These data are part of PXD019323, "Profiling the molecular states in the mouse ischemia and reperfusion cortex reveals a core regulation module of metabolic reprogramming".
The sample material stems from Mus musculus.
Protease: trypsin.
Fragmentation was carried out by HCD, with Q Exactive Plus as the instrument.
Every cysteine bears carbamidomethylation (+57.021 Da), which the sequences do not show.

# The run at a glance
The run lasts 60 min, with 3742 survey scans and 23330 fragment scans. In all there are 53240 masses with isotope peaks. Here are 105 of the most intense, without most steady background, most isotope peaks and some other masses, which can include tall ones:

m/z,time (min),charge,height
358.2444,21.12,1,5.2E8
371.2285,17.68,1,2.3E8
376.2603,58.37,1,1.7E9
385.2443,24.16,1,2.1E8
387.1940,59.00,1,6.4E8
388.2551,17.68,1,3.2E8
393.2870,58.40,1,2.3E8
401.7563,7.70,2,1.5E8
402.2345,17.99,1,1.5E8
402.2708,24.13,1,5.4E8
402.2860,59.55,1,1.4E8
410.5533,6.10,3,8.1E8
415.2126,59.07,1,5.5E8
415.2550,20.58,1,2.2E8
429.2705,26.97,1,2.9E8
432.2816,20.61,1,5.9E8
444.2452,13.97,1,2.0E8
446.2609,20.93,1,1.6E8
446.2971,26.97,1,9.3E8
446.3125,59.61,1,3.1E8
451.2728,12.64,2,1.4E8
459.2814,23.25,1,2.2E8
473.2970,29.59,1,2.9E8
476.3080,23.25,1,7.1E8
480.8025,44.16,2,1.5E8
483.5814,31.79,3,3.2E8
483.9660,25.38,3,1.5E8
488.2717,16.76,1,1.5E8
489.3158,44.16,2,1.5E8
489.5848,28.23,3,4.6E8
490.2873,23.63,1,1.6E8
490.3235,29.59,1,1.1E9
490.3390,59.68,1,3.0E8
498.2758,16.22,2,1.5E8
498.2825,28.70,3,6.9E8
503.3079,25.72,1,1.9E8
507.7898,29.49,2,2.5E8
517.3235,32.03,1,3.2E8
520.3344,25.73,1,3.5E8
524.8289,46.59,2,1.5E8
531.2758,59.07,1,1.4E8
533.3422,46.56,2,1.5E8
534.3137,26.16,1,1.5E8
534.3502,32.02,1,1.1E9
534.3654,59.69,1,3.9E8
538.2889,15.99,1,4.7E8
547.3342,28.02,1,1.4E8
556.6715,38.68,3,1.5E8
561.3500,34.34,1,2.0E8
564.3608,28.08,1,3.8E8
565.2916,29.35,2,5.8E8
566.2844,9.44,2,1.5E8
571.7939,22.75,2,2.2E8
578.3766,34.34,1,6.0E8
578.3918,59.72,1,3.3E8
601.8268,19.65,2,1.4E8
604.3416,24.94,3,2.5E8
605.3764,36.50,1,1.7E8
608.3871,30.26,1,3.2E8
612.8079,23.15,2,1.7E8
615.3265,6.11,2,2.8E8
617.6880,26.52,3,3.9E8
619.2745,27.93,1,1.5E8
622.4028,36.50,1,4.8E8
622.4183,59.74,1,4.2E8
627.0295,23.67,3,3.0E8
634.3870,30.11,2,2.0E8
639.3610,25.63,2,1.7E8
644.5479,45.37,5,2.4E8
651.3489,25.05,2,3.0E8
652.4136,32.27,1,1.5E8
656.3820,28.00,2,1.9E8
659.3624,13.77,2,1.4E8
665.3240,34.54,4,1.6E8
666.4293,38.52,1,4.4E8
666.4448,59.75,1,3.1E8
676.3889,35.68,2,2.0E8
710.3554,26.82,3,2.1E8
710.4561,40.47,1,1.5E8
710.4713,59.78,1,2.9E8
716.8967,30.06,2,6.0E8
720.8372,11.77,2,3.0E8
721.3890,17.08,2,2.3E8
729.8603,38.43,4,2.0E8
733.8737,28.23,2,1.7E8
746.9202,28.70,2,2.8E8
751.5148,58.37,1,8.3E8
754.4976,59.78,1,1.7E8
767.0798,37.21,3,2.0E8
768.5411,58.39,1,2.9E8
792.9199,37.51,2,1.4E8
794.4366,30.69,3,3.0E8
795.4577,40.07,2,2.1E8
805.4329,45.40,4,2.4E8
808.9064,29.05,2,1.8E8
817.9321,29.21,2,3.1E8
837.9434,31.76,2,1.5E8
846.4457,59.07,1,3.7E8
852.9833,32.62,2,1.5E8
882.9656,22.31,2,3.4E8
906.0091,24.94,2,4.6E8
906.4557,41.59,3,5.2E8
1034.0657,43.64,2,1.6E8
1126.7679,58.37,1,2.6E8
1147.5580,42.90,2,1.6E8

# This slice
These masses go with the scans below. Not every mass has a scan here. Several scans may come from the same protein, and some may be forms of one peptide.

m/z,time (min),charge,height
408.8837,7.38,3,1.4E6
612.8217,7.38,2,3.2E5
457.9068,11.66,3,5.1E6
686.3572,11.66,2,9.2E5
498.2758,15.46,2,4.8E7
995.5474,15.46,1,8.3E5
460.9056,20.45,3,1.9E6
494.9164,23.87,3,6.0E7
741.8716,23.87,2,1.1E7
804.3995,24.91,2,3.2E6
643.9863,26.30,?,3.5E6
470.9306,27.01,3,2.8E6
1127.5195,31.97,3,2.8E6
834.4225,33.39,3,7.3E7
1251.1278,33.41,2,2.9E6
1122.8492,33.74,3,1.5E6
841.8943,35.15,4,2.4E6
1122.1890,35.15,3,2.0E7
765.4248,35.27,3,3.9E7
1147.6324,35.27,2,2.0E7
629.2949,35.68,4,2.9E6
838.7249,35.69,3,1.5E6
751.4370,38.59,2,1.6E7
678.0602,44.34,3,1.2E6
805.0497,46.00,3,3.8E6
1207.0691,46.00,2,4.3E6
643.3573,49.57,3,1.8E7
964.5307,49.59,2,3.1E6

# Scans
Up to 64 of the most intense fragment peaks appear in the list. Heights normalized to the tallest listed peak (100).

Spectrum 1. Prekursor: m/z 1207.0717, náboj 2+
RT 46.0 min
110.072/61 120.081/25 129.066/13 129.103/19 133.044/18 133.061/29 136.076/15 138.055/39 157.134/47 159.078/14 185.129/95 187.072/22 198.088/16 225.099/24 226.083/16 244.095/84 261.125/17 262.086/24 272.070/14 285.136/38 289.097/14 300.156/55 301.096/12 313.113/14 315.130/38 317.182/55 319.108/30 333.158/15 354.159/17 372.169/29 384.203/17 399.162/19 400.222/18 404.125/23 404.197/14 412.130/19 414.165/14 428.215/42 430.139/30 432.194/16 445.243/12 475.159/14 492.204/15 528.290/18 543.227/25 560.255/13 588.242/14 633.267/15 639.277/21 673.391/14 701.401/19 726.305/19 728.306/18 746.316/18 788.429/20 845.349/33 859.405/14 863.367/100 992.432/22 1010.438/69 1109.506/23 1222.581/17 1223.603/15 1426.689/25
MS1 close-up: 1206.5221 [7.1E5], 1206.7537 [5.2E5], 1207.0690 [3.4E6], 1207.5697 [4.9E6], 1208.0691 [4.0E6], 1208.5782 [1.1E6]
Match: LADQCTGLQGFLVFHSFGGGTGSG
Probability correct: 99%
Assignments: y10 (863.367) | b2 (185.129) | int(DQ) (244.095) | y11 (1010.438) | Imm-H (110.072) | b3 (300.156) | a2 (157.134) | b4 (428.215) | int(ADQ) (315.130) | int(FH) (285.136) | y10-H2O (845.349) | int(CTG) (319.108) | int(FHS) (372.169) | y15 (1426.689) | Imm-F (120.081) | int(HS) (225.099) | int(CT) (262.086) | y12 (1109.506) | int(DQC) (404.125) | y11-H2O (992.432) | int(AD) (187.072) | y8 (639.277) | y9 (726.305) | b7-H2O (728.306) | Imm-C(cam) (133.044) | a4 (400.222) | b7 (746.316) | int(VFH) (384.203) | int(FHS-H2O) (354.159) | y13 (1222.581) | int(CTGL) (432.194) | y7 (492.204) | int(QGF) (333.158) | int(ADQC) (475.159) | b5 (588.242) | int(QC) (289.097) | b8 (859.405) | int(TG) (159.078) | a5 (560.255) | int(CTG-H2O) (301.096)

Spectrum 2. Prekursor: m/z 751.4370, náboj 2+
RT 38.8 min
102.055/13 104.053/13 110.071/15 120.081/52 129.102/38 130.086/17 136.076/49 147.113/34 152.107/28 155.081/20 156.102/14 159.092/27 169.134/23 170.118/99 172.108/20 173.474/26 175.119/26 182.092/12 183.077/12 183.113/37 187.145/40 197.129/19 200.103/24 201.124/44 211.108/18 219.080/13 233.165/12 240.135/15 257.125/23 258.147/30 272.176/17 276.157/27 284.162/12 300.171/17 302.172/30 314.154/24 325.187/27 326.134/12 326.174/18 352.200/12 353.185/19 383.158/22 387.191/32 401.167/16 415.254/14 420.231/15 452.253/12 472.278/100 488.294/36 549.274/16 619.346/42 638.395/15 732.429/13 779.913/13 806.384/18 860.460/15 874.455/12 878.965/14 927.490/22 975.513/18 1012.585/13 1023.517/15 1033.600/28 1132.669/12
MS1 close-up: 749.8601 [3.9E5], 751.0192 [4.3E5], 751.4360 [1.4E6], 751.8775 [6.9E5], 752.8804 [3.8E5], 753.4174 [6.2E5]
Match: QAGLVSK[+86.0368]IFPVEK
Probability correct: 90%
Assignments: y4 (472.278) | Imm-F (120.081) | y5 (619.346) | y1-H2O (129.102) | y1 (147.113) | y2-H2O (258.147) | y8 (1033.600) | y2 (276.157) | b2 (200.103) | b3 (257.125) | a2 (172.108) | b4-NH3 (353.185) | int(PVE) (326.174) | y1-NH3 (130.086) | int(SK[+86.0368]I) (415.254) | Imm-E (102.055) | b9-H2O (1012.585) | y6 (732.429) | b4-H2O (352.200) | b2-H2O (182.092) | y9 (1132.669) | b2-NH3 (183.077) | b5-NH3 (452.253)

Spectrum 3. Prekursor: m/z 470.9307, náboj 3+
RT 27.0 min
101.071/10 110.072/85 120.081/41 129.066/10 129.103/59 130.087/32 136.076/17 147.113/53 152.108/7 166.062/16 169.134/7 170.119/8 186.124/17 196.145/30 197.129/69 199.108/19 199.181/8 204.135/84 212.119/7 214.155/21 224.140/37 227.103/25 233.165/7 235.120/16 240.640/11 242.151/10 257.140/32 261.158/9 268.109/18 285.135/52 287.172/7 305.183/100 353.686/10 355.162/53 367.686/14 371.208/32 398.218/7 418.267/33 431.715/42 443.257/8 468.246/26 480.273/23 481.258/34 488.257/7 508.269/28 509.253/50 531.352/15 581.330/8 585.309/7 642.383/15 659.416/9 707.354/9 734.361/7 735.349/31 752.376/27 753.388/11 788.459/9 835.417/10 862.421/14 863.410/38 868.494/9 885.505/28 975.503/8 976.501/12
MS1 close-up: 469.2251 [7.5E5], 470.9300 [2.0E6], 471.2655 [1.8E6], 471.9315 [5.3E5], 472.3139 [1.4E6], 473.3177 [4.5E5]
Match: QLFHPEQLITGK
Probability correct: 99%
Assignments: y3 (305.183) | Imm-H (110.072) | y2 (204.135) | y1-H2O (129.103) | int(PEQ) (355.162) | y1 (147.113) | int(FH) (285.135) | b4-NH3 (509.253) | b7-H2O++ (431.715) | Imm-F (120.081) | b7-NH3 (863.410) | b2-H2O (224.140) | y4 (418.267) | int(FH-CO) (257.140) | b3-H2O (371.208) | y1-NH3 (130.087) | b6-NH3 (735.349) | b4-H2O (508.269) | y8 (885.505) | b6 (752.376) | int(PEQL) (468.246) | int(PE) (227.103) | a2 (214.155) | int(PE-CO) (199.108) | y2-H2O (186.124) | int(HP) (235.120) | y5 (531.352) | y6-NH3 (642.383) | b7-H2O (862.421) | b6-H2O++ (367.686) | b8-NH3 (976.501) | a1 (101.071) | b2 (242.151) | y6 (659.416) | y7 (788.459) | y8++ (443.257) | int(PEQLI) (581.330) | b8-H2O (975.503) | b8-H2O++ (488.257) | y3-H2O (287.172) | b6-H2O (734.361) | int(LFH) (398.218)

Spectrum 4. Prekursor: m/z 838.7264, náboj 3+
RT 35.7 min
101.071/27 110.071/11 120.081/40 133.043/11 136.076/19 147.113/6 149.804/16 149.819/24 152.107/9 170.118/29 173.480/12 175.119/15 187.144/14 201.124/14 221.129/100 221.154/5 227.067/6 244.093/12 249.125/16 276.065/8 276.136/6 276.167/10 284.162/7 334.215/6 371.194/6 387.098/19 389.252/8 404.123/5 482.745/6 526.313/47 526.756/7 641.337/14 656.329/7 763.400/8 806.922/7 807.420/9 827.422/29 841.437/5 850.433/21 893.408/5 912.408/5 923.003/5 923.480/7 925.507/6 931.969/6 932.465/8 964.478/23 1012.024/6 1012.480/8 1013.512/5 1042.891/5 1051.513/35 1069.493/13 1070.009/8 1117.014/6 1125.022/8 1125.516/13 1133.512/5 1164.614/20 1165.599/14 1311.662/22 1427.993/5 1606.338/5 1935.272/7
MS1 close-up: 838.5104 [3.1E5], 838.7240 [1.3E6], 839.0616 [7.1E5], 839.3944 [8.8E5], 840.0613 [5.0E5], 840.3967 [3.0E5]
Match: TFQDCYSSK[+86.0368]FLSHWDHITR
Probability correct: 90%
Assignments: a2 (221.129) | y4 (526.313) | Imm-F (120.081) | y8 (1051.513) | y6 (827.422) | Imm-Q (101.071) | y7 (964.478) | y10 (1311.662) | y13++ (850.433) | y9 (1164.614) | Imm-Y (136.076) | b2 (249.125) | y1 (175.119) | y5 (641.337) | int(LS) (201.124) | y16++ (1069.493) | y17-NH3++ iso1 (1125.516) | int(QD) (244.093) | Imm-C(cam) (133.043) | Imm-H (110.071) | y2 (276.167) | y12++ iso1 (807.420) | y11++ (763.400) | int(DC) (276.065) | y14++ iso1 (932.465) | y3 (389.252) | y17-NH3++ (1125.022) | y12++ (806.922) | y10++ (656.329) | y7++ (482.745) | y14++ (931.969) | int(FQ) (276.136) | y17++ (1133.512) | int(QDC) (404.123) | y13-H2O++ (841.437)

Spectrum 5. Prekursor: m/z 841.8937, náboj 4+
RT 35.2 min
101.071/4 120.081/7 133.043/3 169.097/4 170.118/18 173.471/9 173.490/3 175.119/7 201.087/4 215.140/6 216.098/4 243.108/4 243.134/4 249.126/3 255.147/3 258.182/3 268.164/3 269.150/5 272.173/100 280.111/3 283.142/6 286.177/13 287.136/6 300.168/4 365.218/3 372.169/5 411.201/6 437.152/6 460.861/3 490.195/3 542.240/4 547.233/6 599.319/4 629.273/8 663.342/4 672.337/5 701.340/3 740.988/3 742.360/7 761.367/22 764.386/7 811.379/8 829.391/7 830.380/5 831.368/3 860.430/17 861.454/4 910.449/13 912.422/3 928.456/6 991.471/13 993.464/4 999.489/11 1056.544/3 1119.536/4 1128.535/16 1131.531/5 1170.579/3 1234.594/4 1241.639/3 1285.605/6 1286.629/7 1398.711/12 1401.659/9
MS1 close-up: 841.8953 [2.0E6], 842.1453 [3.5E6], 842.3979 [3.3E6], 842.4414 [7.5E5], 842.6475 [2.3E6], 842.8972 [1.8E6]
Match: AYHEQLSVAEITNACFEPANQMVK[+86.0368]CDPR
Probability correct: 90%
Assignments: y2 (272.173) | y5 (761.367) | y6 (860.430) | b10 (1128.535) | y7 (991.471) | b8-H2O (910.449) | b9 (999.489) | y11 (1401.659) | b7-H2O (811.379) | b5 (629.273) | y1 (175.119) | b14++ (764.386) | b7 (829.391) | b6 (742.360) | Imm-F (120.081) | y10-H2O (1286.629) | int(PANQ) (411.201) | int(CFE) (437.152) | y4 (547.233) | b8 (928.456) | int(TNA) (287.136) | int(PAN) (283.142) | int(IT) (215.140) | y13-H2O++ (830.380) | b3 (372.169) | int(EI) (243.134) | y8 (1119.536) | b25+++ (993.464) | int(TN) (216.098) | int(AE) (201.087) | Imm-Q (101.071) | int(PANQM) (542.240) | int(NQ) (243.108) | int(PA) (169.097) | b11 (1241.639) | y11++ (701.340) | y2-NH3 (255.147) | Imm-C(cam) (133.043)

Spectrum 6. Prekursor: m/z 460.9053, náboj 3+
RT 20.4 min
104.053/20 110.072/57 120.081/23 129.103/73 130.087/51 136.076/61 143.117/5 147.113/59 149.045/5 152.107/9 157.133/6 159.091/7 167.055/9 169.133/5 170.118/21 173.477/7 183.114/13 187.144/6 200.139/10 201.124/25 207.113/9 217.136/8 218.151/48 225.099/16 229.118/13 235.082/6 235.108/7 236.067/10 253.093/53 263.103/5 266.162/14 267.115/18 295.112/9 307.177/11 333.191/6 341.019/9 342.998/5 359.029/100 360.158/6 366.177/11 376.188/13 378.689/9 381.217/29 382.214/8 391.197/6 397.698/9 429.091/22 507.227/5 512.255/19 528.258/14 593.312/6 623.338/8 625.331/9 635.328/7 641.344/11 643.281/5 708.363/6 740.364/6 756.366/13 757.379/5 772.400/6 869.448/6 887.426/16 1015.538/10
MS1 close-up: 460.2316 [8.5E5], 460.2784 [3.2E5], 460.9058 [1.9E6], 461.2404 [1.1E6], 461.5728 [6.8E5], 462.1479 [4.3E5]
Match: LDHKFDLMYAK
Probability correct: 99%
Assignments: y1-H2O (129.103) | Imm-Y (136.076) | y1 (147.113) | Imm-H (110.072) | int(DH) (253.093) | y1-NH3 (130.087) | y2 (218.151) | y3 (381.217) | a2 (201.124) | Imm-F (120.081) | Imm-M (104.053) | y4 (512.255) | int(MY-CO) (267.115) | int(DH-CO) (225.099) | y7 (887.426) | int(HK) (266.162) | int(DHKF) (528.258) | b2 (229.118) | int(FDL) (376.188) | b6 (756.366) | b3 (366.177) | b5 (641.344) | y8 (1015.538) | y2-H2O (200.139) | int(YA-CO) (207.113) | int(MY) (295.112) | b6++ (378.689) | y5 (625.331) | b5-H2O (623.338) | int(YA) (235.108) | y6 (740.364) | int(DLM) (360.158) | int(KFD) (391.197) | b7 (869.448) | int(FDLM) (507.227) | int(FD) (263.103)

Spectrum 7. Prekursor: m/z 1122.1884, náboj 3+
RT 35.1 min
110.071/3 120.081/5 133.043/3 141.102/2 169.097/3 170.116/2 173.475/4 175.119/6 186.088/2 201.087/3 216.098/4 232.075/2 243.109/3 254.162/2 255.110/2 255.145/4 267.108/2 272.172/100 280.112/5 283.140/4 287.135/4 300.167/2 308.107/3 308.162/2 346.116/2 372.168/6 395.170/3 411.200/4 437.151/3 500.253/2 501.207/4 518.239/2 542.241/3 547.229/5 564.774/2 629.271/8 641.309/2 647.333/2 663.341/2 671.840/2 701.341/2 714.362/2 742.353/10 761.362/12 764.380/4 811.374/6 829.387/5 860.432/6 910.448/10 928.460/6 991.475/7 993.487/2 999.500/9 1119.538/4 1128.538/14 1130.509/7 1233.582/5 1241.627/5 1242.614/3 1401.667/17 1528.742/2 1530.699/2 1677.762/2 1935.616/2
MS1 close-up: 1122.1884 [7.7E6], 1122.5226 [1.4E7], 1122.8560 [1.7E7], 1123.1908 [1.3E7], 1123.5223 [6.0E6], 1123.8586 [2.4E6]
The same neutral mass as scan 5, in a different charge state and at about the same time. Recurring here: that scan's y2, y4, y5, y6, y7, y8, y11 and y11++.
Match: AYHEQLSVAEITNACFEPANQMVK[+86.0368]CDPR
Probability correct: 90%
Assignments: y2 (272.172) | y11 (1401.667) | b10 (1128.538) | y5 (761.362) | b6 (742.353) | b8-H2O (910.448) | b9 (999.500) | b5 (629.271) | y7 (991.475) | y6 (860.432) | y1 (175.119) | b8 (928.460) | b3 (372.168) | b7-H2O (811.374) | b7 (829.387) | int(CF-CO) (280.112) | b11 (1241.627) | y4 (547.229) | Imm-F (120.081) | y9 (1233.582) | b4 (501.207) | int(PAN) (283.140) | int(PANQ) (411.200) | y2-NH3 (255.145) | int(TNA) (287.135) | b14++ (764.380) | y8 (1119.538) | int(TN) (216.098) | int(PA) (169.097) | int(CF) (308.107) | int(CFE) (437.151) | int(AE) (201.087) | Imm-H (110.071) | int(PANQM) (542.241) | Imm-C(cam) (133.043) | int(HEQ) (395.170) | int(NQ) (243.109) | int(PA-CO) (141.102) | a6 (714.362) | b10++ (564.774) | b12++ (671.840) | int(AC) (232.075) | y11++ (701.341) | y12 (1530.699) | y2-H2O (254.162) | b9++ (500.253) | int(PANQMV) (641.309) | int(NA) (186.088) | y13 (1677.762) | int(HE) (267.108)

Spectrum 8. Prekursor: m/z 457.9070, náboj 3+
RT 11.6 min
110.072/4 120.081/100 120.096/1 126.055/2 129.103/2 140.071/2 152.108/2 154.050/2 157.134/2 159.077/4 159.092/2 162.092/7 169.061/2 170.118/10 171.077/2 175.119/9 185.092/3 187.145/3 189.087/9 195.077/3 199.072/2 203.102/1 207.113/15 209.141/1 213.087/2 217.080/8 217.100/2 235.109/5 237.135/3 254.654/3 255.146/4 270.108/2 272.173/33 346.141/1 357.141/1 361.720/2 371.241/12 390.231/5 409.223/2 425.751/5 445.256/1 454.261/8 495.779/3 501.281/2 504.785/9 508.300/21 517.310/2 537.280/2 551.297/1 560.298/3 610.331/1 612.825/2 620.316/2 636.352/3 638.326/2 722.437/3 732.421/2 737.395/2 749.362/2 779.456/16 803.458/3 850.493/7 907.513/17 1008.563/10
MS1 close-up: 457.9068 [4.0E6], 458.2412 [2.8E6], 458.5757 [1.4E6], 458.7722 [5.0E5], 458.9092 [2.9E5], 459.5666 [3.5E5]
Match: FSETGAGK[+86.0368]HVPR
Probability correct: 90%
Assignments: Imm-F (120.081) | y2 (272.173) | y4 (508.300) | y8 (907.513) | y6 (779.456) | a2 (207.113) | y3 (371.241) | y9 (1008.563) | y9++ (504.785) | y1 (175.119) | y8++ (454.261) | y7 (850.493) | b2 (235.109) | y6++ (390.231) | y7++ (425.751) | y2-NH3 (255.146) | int(TG) (159.077) | Imm-H (110.072) | y5 (722.437) | y10-H2O++ (560.298) | int(HV) (237.135) | y4++ (254.654) | y9-H2O++ (495.779) | y11++ (612.825) | int(GK[+86.0368]H) (409.223) | y5++ (361.720) | b2-H2O (217.100) | int(HV-CO) (209.141) | b3-H2O (346.141)

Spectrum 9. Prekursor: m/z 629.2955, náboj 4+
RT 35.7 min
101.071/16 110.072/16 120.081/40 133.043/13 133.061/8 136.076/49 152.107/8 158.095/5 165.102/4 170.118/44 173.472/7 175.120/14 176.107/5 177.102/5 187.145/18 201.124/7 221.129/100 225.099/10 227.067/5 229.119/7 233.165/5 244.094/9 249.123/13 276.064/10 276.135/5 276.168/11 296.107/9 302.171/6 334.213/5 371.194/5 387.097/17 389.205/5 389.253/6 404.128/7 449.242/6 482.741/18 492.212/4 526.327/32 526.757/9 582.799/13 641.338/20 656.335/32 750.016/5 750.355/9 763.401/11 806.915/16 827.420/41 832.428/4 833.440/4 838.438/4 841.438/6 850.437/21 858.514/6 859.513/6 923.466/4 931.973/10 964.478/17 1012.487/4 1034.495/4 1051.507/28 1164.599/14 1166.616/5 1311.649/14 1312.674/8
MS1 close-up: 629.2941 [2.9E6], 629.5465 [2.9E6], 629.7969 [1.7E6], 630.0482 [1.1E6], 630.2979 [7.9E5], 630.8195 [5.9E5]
Same neutral mass as scan 4, in a different charge state and at about the same time. Recurring here: scan 4's y8, y9, y10, y10++, y11++, y12++, y13++ and y14++.
Match: TFQDCYSSK[+86.0368]FLSHWDHITR
Probability correct: 90%
Assignments: a2 (221.129) | Imm-Y (136.076) | y6 (827.420) | Imm-F (120.081) | y10++ (656.335) | y8 (1051.507) | y13++ (850.437) | y5 (641.338) | y7++ (482.741) | y7 (964.478) | Imm-H (110.072) | Imm-Q (101.071) | y12++ (806.915) | y1 (175.120) | y10 (1311.649) | y9 (1164.599) | Imm-C(cam) (133.043) | y9++ (582.799) | b2 (249.123) | y2 (276.168) | y11++ (763.401) | int(SH) (225.099) | int(DC) (276.064) | y14++ (931.973) | int(QD) (244.094) | int(QDC) (404.128) | int(LS) (201.124) | int(SK[+86.0368]) (302.171) | y3 (389.253) | y13-H2O++ (841.438) | int(SK[+86.0368]F) (449.242) | int(FQ) (276.135) | y1-NH3 (158.095) | y4+++ (176.107) | int(SSK[+86.0368]) (389.205) | int(SSK[+86.0368]-H2O) (371.194) | b4 (492.212) | y14-NH3++ (923.466) | y8-NH3 (1034.495)

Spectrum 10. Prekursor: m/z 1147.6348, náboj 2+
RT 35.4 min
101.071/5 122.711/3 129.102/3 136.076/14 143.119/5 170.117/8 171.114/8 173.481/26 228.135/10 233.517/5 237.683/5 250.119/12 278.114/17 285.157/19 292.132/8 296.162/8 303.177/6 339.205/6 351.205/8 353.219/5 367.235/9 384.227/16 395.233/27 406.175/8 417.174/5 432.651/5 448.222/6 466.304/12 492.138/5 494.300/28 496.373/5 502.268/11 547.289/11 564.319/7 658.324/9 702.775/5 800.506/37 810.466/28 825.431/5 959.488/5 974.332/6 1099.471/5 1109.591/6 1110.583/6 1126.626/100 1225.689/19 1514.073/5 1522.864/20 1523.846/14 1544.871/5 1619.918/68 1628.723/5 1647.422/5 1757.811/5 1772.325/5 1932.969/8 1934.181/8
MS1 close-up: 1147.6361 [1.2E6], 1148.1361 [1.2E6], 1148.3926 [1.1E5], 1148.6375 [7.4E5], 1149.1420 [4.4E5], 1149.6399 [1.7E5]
Match: VGINYQPPTVVPGGDLAK[+86.0368]VQR
Probability correct: 35%
Not ruled out: other [65%]
Assignments: y10 (1126.626) | y15 (1619.918) | y6 (800.506) | int(PPTVV) (494.300) | y15++ (810.466) | int(PPTV) (395.233) | y14 (1522.864) | y11 (1225.689) | int(GIN) (285.157) | int(NY) (278.114) | b4 (384.227) | Imm-Y (136.076) | int(NY-CO) (250.119) | b5 (547.289) | int(IN) (228.135) | b6-NH3 (658.324) | int(GI) (171.114) | int(PPT) (296.162) | int(NYQ) (406.175) | int(YQ) (292.132) | y2 (303.177) | y10-NH3 (1109.591) | int(GINY) (448.222) | int(GI-CO) (143.119) | int(VVPG) (353.219) | Imm-Q (101.071) | a2 (129.102)

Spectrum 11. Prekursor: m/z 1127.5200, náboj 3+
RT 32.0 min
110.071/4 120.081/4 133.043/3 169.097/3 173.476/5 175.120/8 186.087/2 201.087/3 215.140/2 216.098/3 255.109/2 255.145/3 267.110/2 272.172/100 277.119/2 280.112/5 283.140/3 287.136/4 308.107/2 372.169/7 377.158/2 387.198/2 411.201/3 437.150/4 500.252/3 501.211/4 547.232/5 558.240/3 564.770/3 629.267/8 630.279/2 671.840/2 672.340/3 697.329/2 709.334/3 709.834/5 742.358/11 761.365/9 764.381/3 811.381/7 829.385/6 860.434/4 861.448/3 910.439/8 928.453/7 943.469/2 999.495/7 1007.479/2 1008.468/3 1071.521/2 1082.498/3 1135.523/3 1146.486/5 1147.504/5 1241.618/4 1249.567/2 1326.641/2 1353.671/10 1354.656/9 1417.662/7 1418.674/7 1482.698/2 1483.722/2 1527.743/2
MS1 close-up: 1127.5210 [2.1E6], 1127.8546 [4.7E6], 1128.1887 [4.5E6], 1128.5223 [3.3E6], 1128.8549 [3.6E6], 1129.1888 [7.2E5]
Compared with scan 5, the neutral mass is about 15.99 Da heavier. The peaks in common include scan 5's b9, b11, b14++, y1, y2, y4, y5 and y6. Shifted by that mass, divided by the ion's charge: scan 5's y7 to 1007.479, y8 to 1135.523, y11 to 1417.662, y11++ to 709.334.
Match: AYHEQLSVAEITNACFEPANQM[+15.9949]VK[+86.0368]CDPR
Probability correct: 90%
Assignments: y2 (272.172) | b6 (742.358) | y11-CH4SO (1353.671) | y5 (761.365) | b8-H2O (910.439) | y1 (175.120) | b5 (629.267) | b9 (999.495) | y11 iso1 (1418.674) | b7-H2O (811.381) | b3 (372.169) | y11 (1417.662) | b8 (928.453) | b7 (829.385) | y4 (547.232) | int(CF-CO) (280.112) | y11++ iso1 (709.834) | b4 (501.211) | b11 (1241.618) | y6 (860.434) | Imm-H (110.071) | int(TNA) (287.136) | Imm-F (120.081) | int(CFE) (437.150) | b10++ (564.770) | y2-NH3 (255.145) | int(TN) (216.098) | int(PAN) (283.140) | y11++ (709.334) | int(PANQ) (411.201) | int(AE) (201.087) | b14++ (764.381) | int(PANQM[+15.9949]) (558.240) | Imm-C(cam) (133.043) | b12++ iso1 (672.340) | y8 (1135.523) | b9++ (500.252) | int(PA) (169.097) | y7 (1007.479) | y7-CH4SO (943.469) | y9 (1249.567) | int(CF) (308.107) | y3 (387.198) | b14 (1527.743) | int(FE) (277.119) | b12++ (671.840) | int(IT) (215.140) | y12-CH4SO (1482.698) | int(HE) (267.110) | int(NA) (186.087)

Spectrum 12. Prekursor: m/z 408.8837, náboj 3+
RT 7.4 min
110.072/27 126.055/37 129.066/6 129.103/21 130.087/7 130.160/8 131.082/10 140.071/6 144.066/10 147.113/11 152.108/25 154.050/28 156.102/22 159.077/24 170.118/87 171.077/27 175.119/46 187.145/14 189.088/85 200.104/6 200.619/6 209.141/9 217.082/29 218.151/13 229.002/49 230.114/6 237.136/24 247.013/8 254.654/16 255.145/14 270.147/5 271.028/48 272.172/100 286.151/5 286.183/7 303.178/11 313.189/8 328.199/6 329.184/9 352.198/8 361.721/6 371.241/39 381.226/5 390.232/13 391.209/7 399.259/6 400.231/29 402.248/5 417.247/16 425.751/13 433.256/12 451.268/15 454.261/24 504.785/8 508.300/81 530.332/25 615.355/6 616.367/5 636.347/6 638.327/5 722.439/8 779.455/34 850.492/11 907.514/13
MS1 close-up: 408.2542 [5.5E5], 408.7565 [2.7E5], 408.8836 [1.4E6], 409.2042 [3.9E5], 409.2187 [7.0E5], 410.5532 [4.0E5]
Against scan 8, the neutral mass is about 147.07 Da lighter. Shared peaks include scan 8's y5++, y6, y6++, y7, y7++, y8, y8++ and y9++.
Match: SETGAGK[+86.0368]HVPR
Probability correct: 90%
Assignments: y2 (272.172) | a2 (189.088) | y4 (508.300) | y1 (175.119) | y3 (371.241) | y6 (779.455) | b2 (217.082) | Imm-H (110.072) | int(TG) (159.077) | int(HV) (237.136) | y8++ (454.261) | y4++ (254.654) | int(K[+86.0368]HV) (451.268) | y2-NH3 (255.145) | y8 (907.514) | y6++ (390.232) | y7++ (425.751) | y7 (850.492) | y8+++ (303.178) | int(TG-CO) (131.082) | int(HV-CO) (209.141) | int(K[+86.0368]H) (352.198) | y9++ (504.785) | y5 (722.439) | int(GA) (129.066) | y5++ (361.721) | int(TGA) (230.114)

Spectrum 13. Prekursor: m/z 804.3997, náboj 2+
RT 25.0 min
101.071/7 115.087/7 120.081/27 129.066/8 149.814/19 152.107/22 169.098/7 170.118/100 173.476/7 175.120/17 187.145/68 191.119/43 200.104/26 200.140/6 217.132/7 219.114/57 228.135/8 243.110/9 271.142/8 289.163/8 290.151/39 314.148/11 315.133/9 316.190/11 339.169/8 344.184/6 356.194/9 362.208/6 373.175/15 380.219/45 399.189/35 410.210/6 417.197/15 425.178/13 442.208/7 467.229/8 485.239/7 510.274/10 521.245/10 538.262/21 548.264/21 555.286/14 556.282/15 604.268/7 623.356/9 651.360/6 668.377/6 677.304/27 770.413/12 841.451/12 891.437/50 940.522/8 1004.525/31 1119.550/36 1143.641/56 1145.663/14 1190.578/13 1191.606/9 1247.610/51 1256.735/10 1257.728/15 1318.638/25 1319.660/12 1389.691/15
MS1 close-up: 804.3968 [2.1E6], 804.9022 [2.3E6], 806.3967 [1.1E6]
Match: AFAAGADIK[+86.0368]EMQNR
Probability correct: 90%
Assignments: b2 (219.114) | y10 (1247.610) | y6 (891.437) | a2 (191.119) | b3 (290.151) | y8 (1119.550) | y7 (1004.525) | Imm-F (120.081) | y5 (677.304) | int(AAG) (200.104) | y11 (1318.638) | y4 (548.264) | y1 (175.120) | y12 (1389.691) | y9 (1190.578) | int(AGAD) (315.133) | y2 (289.163) | int(AAGA) (271.142) | Imm-Q (101.071) | b7 (604.268)

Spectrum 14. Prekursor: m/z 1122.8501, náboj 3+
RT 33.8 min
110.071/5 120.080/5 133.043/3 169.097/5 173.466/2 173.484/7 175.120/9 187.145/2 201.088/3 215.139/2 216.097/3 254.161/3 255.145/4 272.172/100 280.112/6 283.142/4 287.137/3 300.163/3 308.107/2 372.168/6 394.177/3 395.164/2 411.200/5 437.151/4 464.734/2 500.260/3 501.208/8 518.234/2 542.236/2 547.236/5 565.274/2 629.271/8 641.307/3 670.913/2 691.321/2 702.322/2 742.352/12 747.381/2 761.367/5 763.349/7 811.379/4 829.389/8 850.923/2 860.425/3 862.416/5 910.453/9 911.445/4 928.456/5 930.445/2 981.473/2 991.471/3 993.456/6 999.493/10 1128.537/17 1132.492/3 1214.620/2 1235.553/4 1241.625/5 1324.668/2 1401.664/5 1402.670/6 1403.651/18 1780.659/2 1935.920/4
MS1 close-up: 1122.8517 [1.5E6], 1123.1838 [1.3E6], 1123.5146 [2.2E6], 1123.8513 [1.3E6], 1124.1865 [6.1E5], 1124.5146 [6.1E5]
Compared with scan 11, this peptide measures about 14.01 Da lighter. Shared peaks include that scan's b6, b7, b8, b9, b11, y1, y2 and y4. Shifted by that mass, divided by the ion's charge: that scan's y7 to 993.456, y9 to 1235.553, y11 to 1403.651, y11++ to 702.322.
Match: AYHEQLSVAEITNACFEPANQM[+15.9949]VK[+72.0211]CDPR
Probability correct: 90%
Assignments: y2 (272.172) | y11 (1403.651) | b10 (1128.537) | b6 (742.352) | b9 (999.493) | b8-H2O (910.453) | y1 (175.120) | b4 (501.208) | b5 (629.271) | b7 (829.389) | int(CF-CO) (280.112) | b3 (372.168) | y7 (993.456) | b8 (928.456) | int(PANQ) (411.200) | b24-H2O++ (1401.664) | Imm-F (120.080) | y4 (547.236) | b11 (1241.625) | int(PA) (169.097) | Imm-H (110.071) | int(CFE) (437.151) | y9 (1235.553) | int(PAN) (283.142) | y2-NH3 (255.145) | b7-H2O (811.379) | Imm-C(cam) (133.043) | int(TNA) (287.137) | int(AE) (201.088) | y2-H2O (254.161) | int(TN) (216.097) | int(CF) (308.107) | int(IT-CO) (187.145) | b12-H2O (1324.668) | b9-H2O (981.473) | b8++ (464.734) | int(IT) (215.139) | y11++ (702.322)

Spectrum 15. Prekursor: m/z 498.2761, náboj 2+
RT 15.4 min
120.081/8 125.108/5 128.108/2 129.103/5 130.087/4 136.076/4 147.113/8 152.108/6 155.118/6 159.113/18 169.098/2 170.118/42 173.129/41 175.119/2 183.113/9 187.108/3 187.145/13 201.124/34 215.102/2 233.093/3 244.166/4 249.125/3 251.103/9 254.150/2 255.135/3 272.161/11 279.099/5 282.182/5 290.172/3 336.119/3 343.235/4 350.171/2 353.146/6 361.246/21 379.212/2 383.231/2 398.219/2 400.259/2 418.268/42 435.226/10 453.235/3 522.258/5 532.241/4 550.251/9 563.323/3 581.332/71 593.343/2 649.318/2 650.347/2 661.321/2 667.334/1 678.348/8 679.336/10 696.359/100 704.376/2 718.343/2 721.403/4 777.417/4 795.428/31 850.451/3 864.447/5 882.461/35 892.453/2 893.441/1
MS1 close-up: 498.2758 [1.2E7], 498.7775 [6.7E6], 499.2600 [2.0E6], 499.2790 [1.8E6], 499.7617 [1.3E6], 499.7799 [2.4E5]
Match: LSVDYGK[+86.0368]K
Probability correct: 90%
Assignments: y5 (696.359) | y4 (581.332) | y3 (418.268) | a2 (173.129) | y7 (882.461) | b2 (201.124) | y6 (795.428) | y2 (361.246) | int(SV-CO) (159.113) | int(GK[+86.0368]) (272.161) | int(YGK[+86.0368]) (435.226) | y5-NH3 (679.336) | b2-H2O (183.113) | int(DYGK[+86.0368]) (550.251) | int(DY-CO) (251.103) | y1 (147.113) | y5-H2O (678.348) | y7-H2O (864.447) | y1-H2O (129.103) | int(DY) (279.099) | b3-H2O (282.182) | y6-H2O (777.417) | Imm-Y (136.076) | y2-H2O (343.235) | y1-NH3 (130.087) | int(GK[+86.0368]-CO) (244.166) | int(SV) (187.108) | y4-H2O (563.323) | int(DYG) (336.119) | y3-H2O (400.259) | int(VD) (215.102) | int(SV-H2O) (169.098) | y6++ (398.219)

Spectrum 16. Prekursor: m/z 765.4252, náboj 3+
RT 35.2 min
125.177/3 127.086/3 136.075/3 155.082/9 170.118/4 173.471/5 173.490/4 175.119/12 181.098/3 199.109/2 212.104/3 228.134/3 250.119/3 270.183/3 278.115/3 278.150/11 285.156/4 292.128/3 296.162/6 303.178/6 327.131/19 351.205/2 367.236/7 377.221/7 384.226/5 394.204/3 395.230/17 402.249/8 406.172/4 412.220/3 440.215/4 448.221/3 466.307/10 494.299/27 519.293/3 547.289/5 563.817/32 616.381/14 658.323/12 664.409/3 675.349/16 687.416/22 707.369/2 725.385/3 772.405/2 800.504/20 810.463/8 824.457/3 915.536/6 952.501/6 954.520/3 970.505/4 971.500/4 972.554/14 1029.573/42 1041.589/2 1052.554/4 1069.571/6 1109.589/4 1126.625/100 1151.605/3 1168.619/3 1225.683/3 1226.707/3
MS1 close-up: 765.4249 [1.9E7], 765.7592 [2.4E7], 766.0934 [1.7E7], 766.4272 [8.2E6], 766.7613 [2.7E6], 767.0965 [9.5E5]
Match: VGINYQPPTVVPGGDLAK[+86.0368]VQR
Probability correct: 90%
Assignments: y10 (1126.625) | y9 (1029.573) | y10++ (563.817) | int(PPTVV) (494.299) | y5 (687.416) | y6 (800.504) | int(PGGD) (327.131) | int(PPTV) (395.230) | b6 (675.349) | y4 (616.381) | y8 (972.554) | y1 (175.119) | b6-NH3 (658.323) | int(PPT-H2O) (278.150) | int(PG) (155.082) | y3 (402.249) | y15++ (810.463) | y2 (303.178) | b9-H2O (952.501) | int(PPT) (296.162) | b10 (1069.571) | y7 (915.536) | b4 (384.226) | b5 (547.289) | b10-NH3 (1052.554) | int(GIN) (285.156) | int(NYQ) (406.172) | int(PGGDL) (440.215) | y10-NH3 (1109.589) | b9 (970.505) | b3 (270.183) | int(NY) (278.115) | int(PG-CO) (127.086) | y11 (1225.683) | int(PT-H2O) (181.098) | int(PGG) (212.104) | int(IN) (228.134) | int(NY-CO) (250.119) | int(YQ) (292.128) | b11-NH3 (1151.605) | Imm-Y (136.075) | int(GINY) (448.221) | a5 (519.293) | b7 (772.405) | int(PT) (199.109)

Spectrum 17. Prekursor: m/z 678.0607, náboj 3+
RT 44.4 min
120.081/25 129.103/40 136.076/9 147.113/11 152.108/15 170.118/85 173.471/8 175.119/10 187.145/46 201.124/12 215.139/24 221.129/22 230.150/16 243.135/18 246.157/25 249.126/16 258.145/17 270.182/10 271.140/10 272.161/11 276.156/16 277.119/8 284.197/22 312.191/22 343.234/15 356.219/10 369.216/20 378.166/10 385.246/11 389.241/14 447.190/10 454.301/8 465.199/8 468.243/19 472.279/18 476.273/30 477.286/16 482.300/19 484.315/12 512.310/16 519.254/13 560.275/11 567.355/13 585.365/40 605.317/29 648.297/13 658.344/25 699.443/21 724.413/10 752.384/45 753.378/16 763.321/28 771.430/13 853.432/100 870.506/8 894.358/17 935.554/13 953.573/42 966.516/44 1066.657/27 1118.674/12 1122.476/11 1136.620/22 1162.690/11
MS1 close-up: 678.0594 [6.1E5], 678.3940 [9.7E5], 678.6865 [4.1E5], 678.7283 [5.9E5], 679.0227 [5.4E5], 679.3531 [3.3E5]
Match: TKLELPK[+86.0368]GLITFESLEK
Probability correct: 90%
Assignments: y7 (853.432) | int(IT-CO) (187.145) | y6 (752.384) | y8 (966.516) | b8 (953.573) | y1-H2O (129.103) | b5 (585.365) | y4 (476.273) | y5 (605.317) | b9 (1066.657) | Imm-F (120.081) | int(IT) (215.139) | int(GLI) (284.197) | y10 (1136.620) | int(PK[+86.0368]) (312.191) | int(TF-CO) (221.129) | int(PK[+86.0368]G) (369.216) | int(LPK[+86.0368]G) (482.300) | int(LE) (243.135) | b4 (472.279) | y2-H2O (258.145) | b8++ (477.286) | y2 (276.156) | int(TF) (249.126) | b2 (230.150) | b3 (343.234) | y3 (389.241) | b5-H2O (567.355) | b8-H2O (935.554) | int(KLEL) (484.315) | int(SL) (201.124) | y1 (147.113) | int(K[+86.0368]G) (272.161) | int(K[+86.0368]GL) (385.246) | y12++ (724.413) | int(LEL) (356.219) | int(TFE) (378.166) | int(TFES) (465.199) | b15-NH3++ (870.506) | int(FE) (277.119)

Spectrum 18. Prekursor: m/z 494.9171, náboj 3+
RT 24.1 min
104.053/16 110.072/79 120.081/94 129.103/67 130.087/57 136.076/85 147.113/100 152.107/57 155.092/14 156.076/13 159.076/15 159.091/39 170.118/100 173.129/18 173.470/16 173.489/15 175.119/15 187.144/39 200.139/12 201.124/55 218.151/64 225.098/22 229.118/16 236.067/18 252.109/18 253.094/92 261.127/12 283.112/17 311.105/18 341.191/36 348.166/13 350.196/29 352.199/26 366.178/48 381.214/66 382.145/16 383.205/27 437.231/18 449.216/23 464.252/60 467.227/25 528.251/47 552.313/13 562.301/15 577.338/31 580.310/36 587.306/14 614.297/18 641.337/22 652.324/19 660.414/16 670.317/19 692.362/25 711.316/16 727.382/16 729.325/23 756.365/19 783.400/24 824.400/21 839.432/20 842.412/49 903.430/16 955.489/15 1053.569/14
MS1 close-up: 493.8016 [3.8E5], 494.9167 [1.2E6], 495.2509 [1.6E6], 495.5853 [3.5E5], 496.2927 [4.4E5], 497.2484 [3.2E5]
Compared with scan 6, this peptide measures about 102.04 Da heavier. Recurring here: scan 6's b2, b3, y1, y2 and y3.
Match: LDHK[+86.0368]FDLM[+15.9949]YAK
Probability correct: 90%
Assignments: y1 (147.113) | Imm-F (120.081) | int(DH) (253.094) | Imm-Y (136.076) | Imm-H (110.072) | y1-H2O (129.103) | y3 (381.214) | y2 (218.151) | y4-CH4SO (464.252) | y1-NH3 (130.087) | a2 (201.124) | b6 (842.412) | b3 (366.178) | y4 (528.251) | b4 (580.310) | y5-CH4SO (577.338) | int(HK[+86.0368]) (352.199) | int(DHK[+86.0368]) (467.227) | y6-CH4SO (692.362) | int(DH-CO) (225.098) | y5 (641.337) | b6-H2O (824.400) | y7-CH4SO (839.432) | y6 (756.365) | int(DHK[+86.0368]F) (614.297) | int(M[+15.9949]Y) (311.105) | int(M[+15.9949]Y-CO) (283.112) | y7 (903.430) | int(M[+15.9949]YA) (382.145) | b2 (229.118) | b5 (727.382) | Imm-M (104.053) | b7 (955.489) | b4-H2O (562.301) | y8-CH4SO (1053.569) | a4 (552.313) | b3-H2O (348.166) | int(LM[+15.9949]) (261.127) | y2-H2O (200.139)

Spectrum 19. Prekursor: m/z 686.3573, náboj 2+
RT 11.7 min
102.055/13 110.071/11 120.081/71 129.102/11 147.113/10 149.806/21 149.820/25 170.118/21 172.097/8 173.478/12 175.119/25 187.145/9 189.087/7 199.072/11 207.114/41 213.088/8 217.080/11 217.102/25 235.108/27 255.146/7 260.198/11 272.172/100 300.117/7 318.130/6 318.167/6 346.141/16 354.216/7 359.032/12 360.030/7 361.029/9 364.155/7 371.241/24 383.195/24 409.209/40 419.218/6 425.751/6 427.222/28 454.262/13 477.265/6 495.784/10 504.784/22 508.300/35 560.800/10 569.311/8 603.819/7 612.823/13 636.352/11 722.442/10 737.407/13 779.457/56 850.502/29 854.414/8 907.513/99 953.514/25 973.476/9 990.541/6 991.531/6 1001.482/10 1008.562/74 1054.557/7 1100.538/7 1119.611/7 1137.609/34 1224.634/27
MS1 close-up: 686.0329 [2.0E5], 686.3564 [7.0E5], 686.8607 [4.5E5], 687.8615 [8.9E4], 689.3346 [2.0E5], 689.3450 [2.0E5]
Same neutral mass as scan 8, in a different charge state and at about the same time. Recurring here: that scan's y6, y7, y7++, y8, y8++, y9, y9++ and y11++.
Match: FSETGAGK[+86.0368]HVPR
Probability correct: 90%
Assignments: y2 (272.172) | y8 (907.513) | y9 (1008.562) | Imm-F (120.081) | y6 (779.457) | a2 (207.114) | y4 (508.300) | y10 (1137.609) | y7 (850.502) | y11 (1224.634) | b2 (235.108) | y1 (175.119) | y3 (371.241) | y9++ (504.784) | b3-H2O (346.141) | Imm-E (102.055) | y8++ (454.262) | y11++ (612.823) | Imm-H (110.071) | y9-H2O++ (495.784) | b9 (1001.482) | y5 (722.442) | y10-NH3++ (560.800) | a9 (973.476) | y10++ (569.311) | y10-H2O (1119.611) | y2-NH3 (255.146) | y11-H2O++ (603.819) | b3 (364.155) | y3-NH3 (354.216) | b10 (1100.538) | int(SET) (318.130) | y9-NH3 (991.531) | y9-H2O (990.541) | y7++ (425.751)

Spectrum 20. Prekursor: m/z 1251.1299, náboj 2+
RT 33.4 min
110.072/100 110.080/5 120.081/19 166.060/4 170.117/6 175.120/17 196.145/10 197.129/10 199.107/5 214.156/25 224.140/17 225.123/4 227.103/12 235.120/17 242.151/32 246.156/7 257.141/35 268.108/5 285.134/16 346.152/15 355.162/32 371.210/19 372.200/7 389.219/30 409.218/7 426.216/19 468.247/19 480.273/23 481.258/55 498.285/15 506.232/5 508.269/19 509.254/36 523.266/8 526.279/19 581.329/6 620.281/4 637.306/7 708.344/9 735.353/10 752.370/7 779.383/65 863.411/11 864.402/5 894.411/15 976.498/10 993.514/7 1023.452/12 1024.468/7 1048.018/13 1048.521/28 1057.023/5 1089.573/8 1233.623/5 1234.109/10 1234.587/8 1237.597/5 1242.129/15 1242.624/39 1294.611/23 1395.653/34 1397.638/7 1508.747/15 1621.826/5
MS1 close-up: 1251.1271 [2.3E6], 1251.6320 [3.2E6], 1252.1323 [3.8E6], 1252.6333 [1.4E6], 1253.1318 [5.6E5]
Relative to scan 3, the neutral mass is about 1090.47 Da heavier. Recurring here: that scan's b2 and b6. Shifted by that mass: that scan's y1 to 1237.597 (y10 here), y2 to 1294.611 (y11 here), y3 to 1395.653 (y12 here), y4 to 1508.747 (y13 here), y5 to 1621.826 (y14 here).
Match: QLFHPEQLITGK[+86.0368]EDAANNYAR
Probability correct: 90%
Assignments: Imm-H (110.072) | y7 (779.383) | precursor-NH3++ (1242.624) | b4-NH3 (509.254) | int(FH-CO) (257.141) | y12 (1395.653) | int(PEQ) (355.162) | b2 (242.151) | b3 (389.219) | y18-NH3++ (1048.521) | a2 (214.156) | y11 (1294.611) | int(PEQL) (468.247) | Imm-F (120.081) | b4 (526.279) | b4-H2O (508.269) | b3-H2O (371.210) | int(HP) (235.120) | b2-H2O (224.140) | y1 (175.120) | int(FH) (285.134) | y13 (1508.747) | precursor-H2O++ (1242.129) | a4 (498.285) | y8 (894.411) | y18-H2O++ (1048.018) | y9 (1023.452) | int(PE) (227.103) | b7-NH3 (863.411) | b8-NH3 (976.498) | b6-NH3 (735.353) | y6 (708.344) | y4 (523.266) | b9-NH3 (1089.573) | b6 (752.370) | b8 (993.514) | y2 (246.156) | y3 (409.218) | y5 (637.306) | int(PEQLI) (581.329) | y14 (1621.826) | int(PE-CO) (199.107) | y4-NH3 (506.232) | y18++ (1057.023) | y10 (1237.597) | y5-NH3 (620.281) | b2-NH3 (225.123)

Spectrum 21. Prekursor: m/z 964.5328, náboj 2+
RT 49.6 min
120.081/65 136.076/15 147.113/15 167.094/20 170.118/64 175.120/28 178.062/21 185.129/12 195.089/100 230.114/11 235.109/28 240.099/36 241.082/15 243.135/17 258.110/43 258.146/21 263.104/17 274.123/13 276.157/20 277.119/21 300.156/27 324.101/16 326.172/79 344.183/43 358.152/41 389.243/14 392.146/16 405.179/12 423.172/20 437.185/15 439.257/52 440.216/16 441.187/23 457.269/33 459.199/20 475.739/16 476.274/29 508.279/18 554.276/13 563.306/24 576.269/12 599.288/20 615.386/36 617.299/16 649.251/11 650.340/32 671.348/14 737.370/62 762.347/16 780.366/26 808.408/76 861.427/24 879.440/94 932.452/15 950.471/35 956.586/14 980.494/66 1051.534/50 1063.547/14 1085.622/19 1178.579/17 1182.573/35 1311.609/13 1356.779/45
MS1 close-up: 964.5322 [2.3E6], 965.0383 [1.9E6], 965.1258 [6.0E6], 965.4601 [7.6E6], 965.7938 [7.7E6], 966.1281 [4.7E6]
Match: GHYTIGK[+86.0368]EIIDLVLDR
Probability correct: 90%
Assignments: b2 (195.089) | y11 (1356.779) | b3 (358.152) | y5 (615.386) | y1 (175.120) | b4-H2O (441.187) | b4 (459.199) | a2 (167.094) | y9 (1085.622) | Imm-Y (136.076) | y8 (956.586) | b5-H2O (554.276)

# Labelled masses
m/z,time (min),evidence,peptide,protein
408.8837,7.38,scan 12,SETGAGK[+86.0368]HVPR,Tuba1a (or a close relative)
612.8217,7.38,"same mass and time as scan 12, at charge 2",SETGAGK[+86.0368]HVPR,Tuba1a (or a close relative)
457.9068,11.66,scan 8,FSETGAGK[+86.0368]HVPR,Tuba1a (or a close relative)
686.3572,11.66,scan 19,FSETGAGK[+86.0368]HVPR,Tuba1a (or a close relative)
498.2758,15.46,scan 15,LSVDYGK[+86.0368]K,Tuba1a (or a close relative)
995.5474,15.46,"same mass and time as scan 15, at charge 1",LSVDYGK[+86.0368]K,Tuba1a (or a close relative)
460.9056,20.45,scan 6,LDHKFDLMYAK,Tuba1a (or a close relative)
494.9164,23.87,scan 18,LDHK[+86.0368]FDLM[+15.9949]YAK,Tuba1a (or a close relative)
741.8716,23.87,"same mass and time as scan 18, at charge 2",LDHK[+86.0368]FDLM[+15.9949]YAK,Tuba1a (or a close relative)
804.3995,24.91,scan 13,AFAAGADIK[+86.0368]EMQNR,Echs1
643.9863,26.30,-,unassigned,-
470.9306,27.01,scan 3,QLFHPEQLITGK,Tuba1a (or a close relative)
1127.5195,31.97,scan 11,AYHEQLSVAEITNACFEPANQM[+15.9949]VK[+86.0368]CDPR,Tuba1a (or a close relative)
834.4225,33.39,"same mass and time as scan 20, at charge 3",QLFHPEQLITGK[+86.0368]EDAANNYAR,Tuba1a (or a close relative)
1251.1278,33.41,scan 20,QLFHPEQLITGK[+86.0368]EDAANNYAR,Tuba1a (or a close relative)
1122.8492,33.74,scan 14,AYHEQLSVAEITNACFEPANQM[+15.9949]VK[+72.0211]CDPR,Tuba1a (or a close relative)
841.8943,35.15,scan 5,AYHEQLSVAEITNACFEPANQMVK[+86.0368]CDPR,Tuba1a (or a close relative)
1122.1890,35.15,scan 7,AYHEQLSVAEITNACFEPANQMVK[+86.0368]CDPR,Tuba1a (or a close relative)
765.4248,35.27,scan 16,VGINYQPPTVVPGGDLAK[+86.0368]VQR,Tuba1a (or a close relative)
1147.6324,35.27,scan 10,VGINYQPPTVVPGGDLAK[+86.0368]VQR (only a guess),"Tuba1a (or a close relative), if the peptide is right"
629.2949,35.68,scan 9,TFQDCYSSK[+86.0368]FLSHWDHITR,Echs1
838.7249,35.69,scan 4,TFQDCYSSK[+86.0368]FLSHWDHITR,Echs1
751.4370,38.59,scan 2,QAGLVSK[+86.0368]IFPVEK,Echs1
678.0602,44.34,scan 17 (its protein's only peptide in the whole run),TKLELPK[+86.0368]GLITFESLEK,Plgrkt (rests on one peptide)
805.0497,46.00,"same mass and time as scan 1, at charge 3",LADQCTGLQGFLVFHSFGGGTGSG,Tuba1a (or a close relative)
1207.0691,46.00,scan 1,LADQCTGLQGFLVFHSFGGGTGSG,Tuba1a (or a close relative)
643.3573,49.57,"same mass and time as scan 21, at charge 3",GHYTIGK[+86.0368]EIIDLVLDR,Tuba1a (or a close relative)
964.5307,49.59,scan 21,GHYTIGK[+86.0368]EIIDLVLDR,Tuba1a (or a close relative)

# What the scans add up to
- Scans 1, 3, 5, 6, 7, 8, 11, 12, 14, 15, 16, 18, 19, 20 and 21: 10 peptides of Tubulin alpha-1A chain (Tuba1a, P68369). These scans cover residues 53-64, 85-121, 125-148, 157-164, 281-308, 353-373 and 391-401 of its 451 residues. Each could also come from a close relative. Scan 10 may belong here too.
- Scans 2, 4, 9 and 13: 3 peptides of Enoyl-CoA hydratase, mitochondrial (Echs1, Q8BH95). These scans cover residues 93-125 and 205-217 of its 290 residues.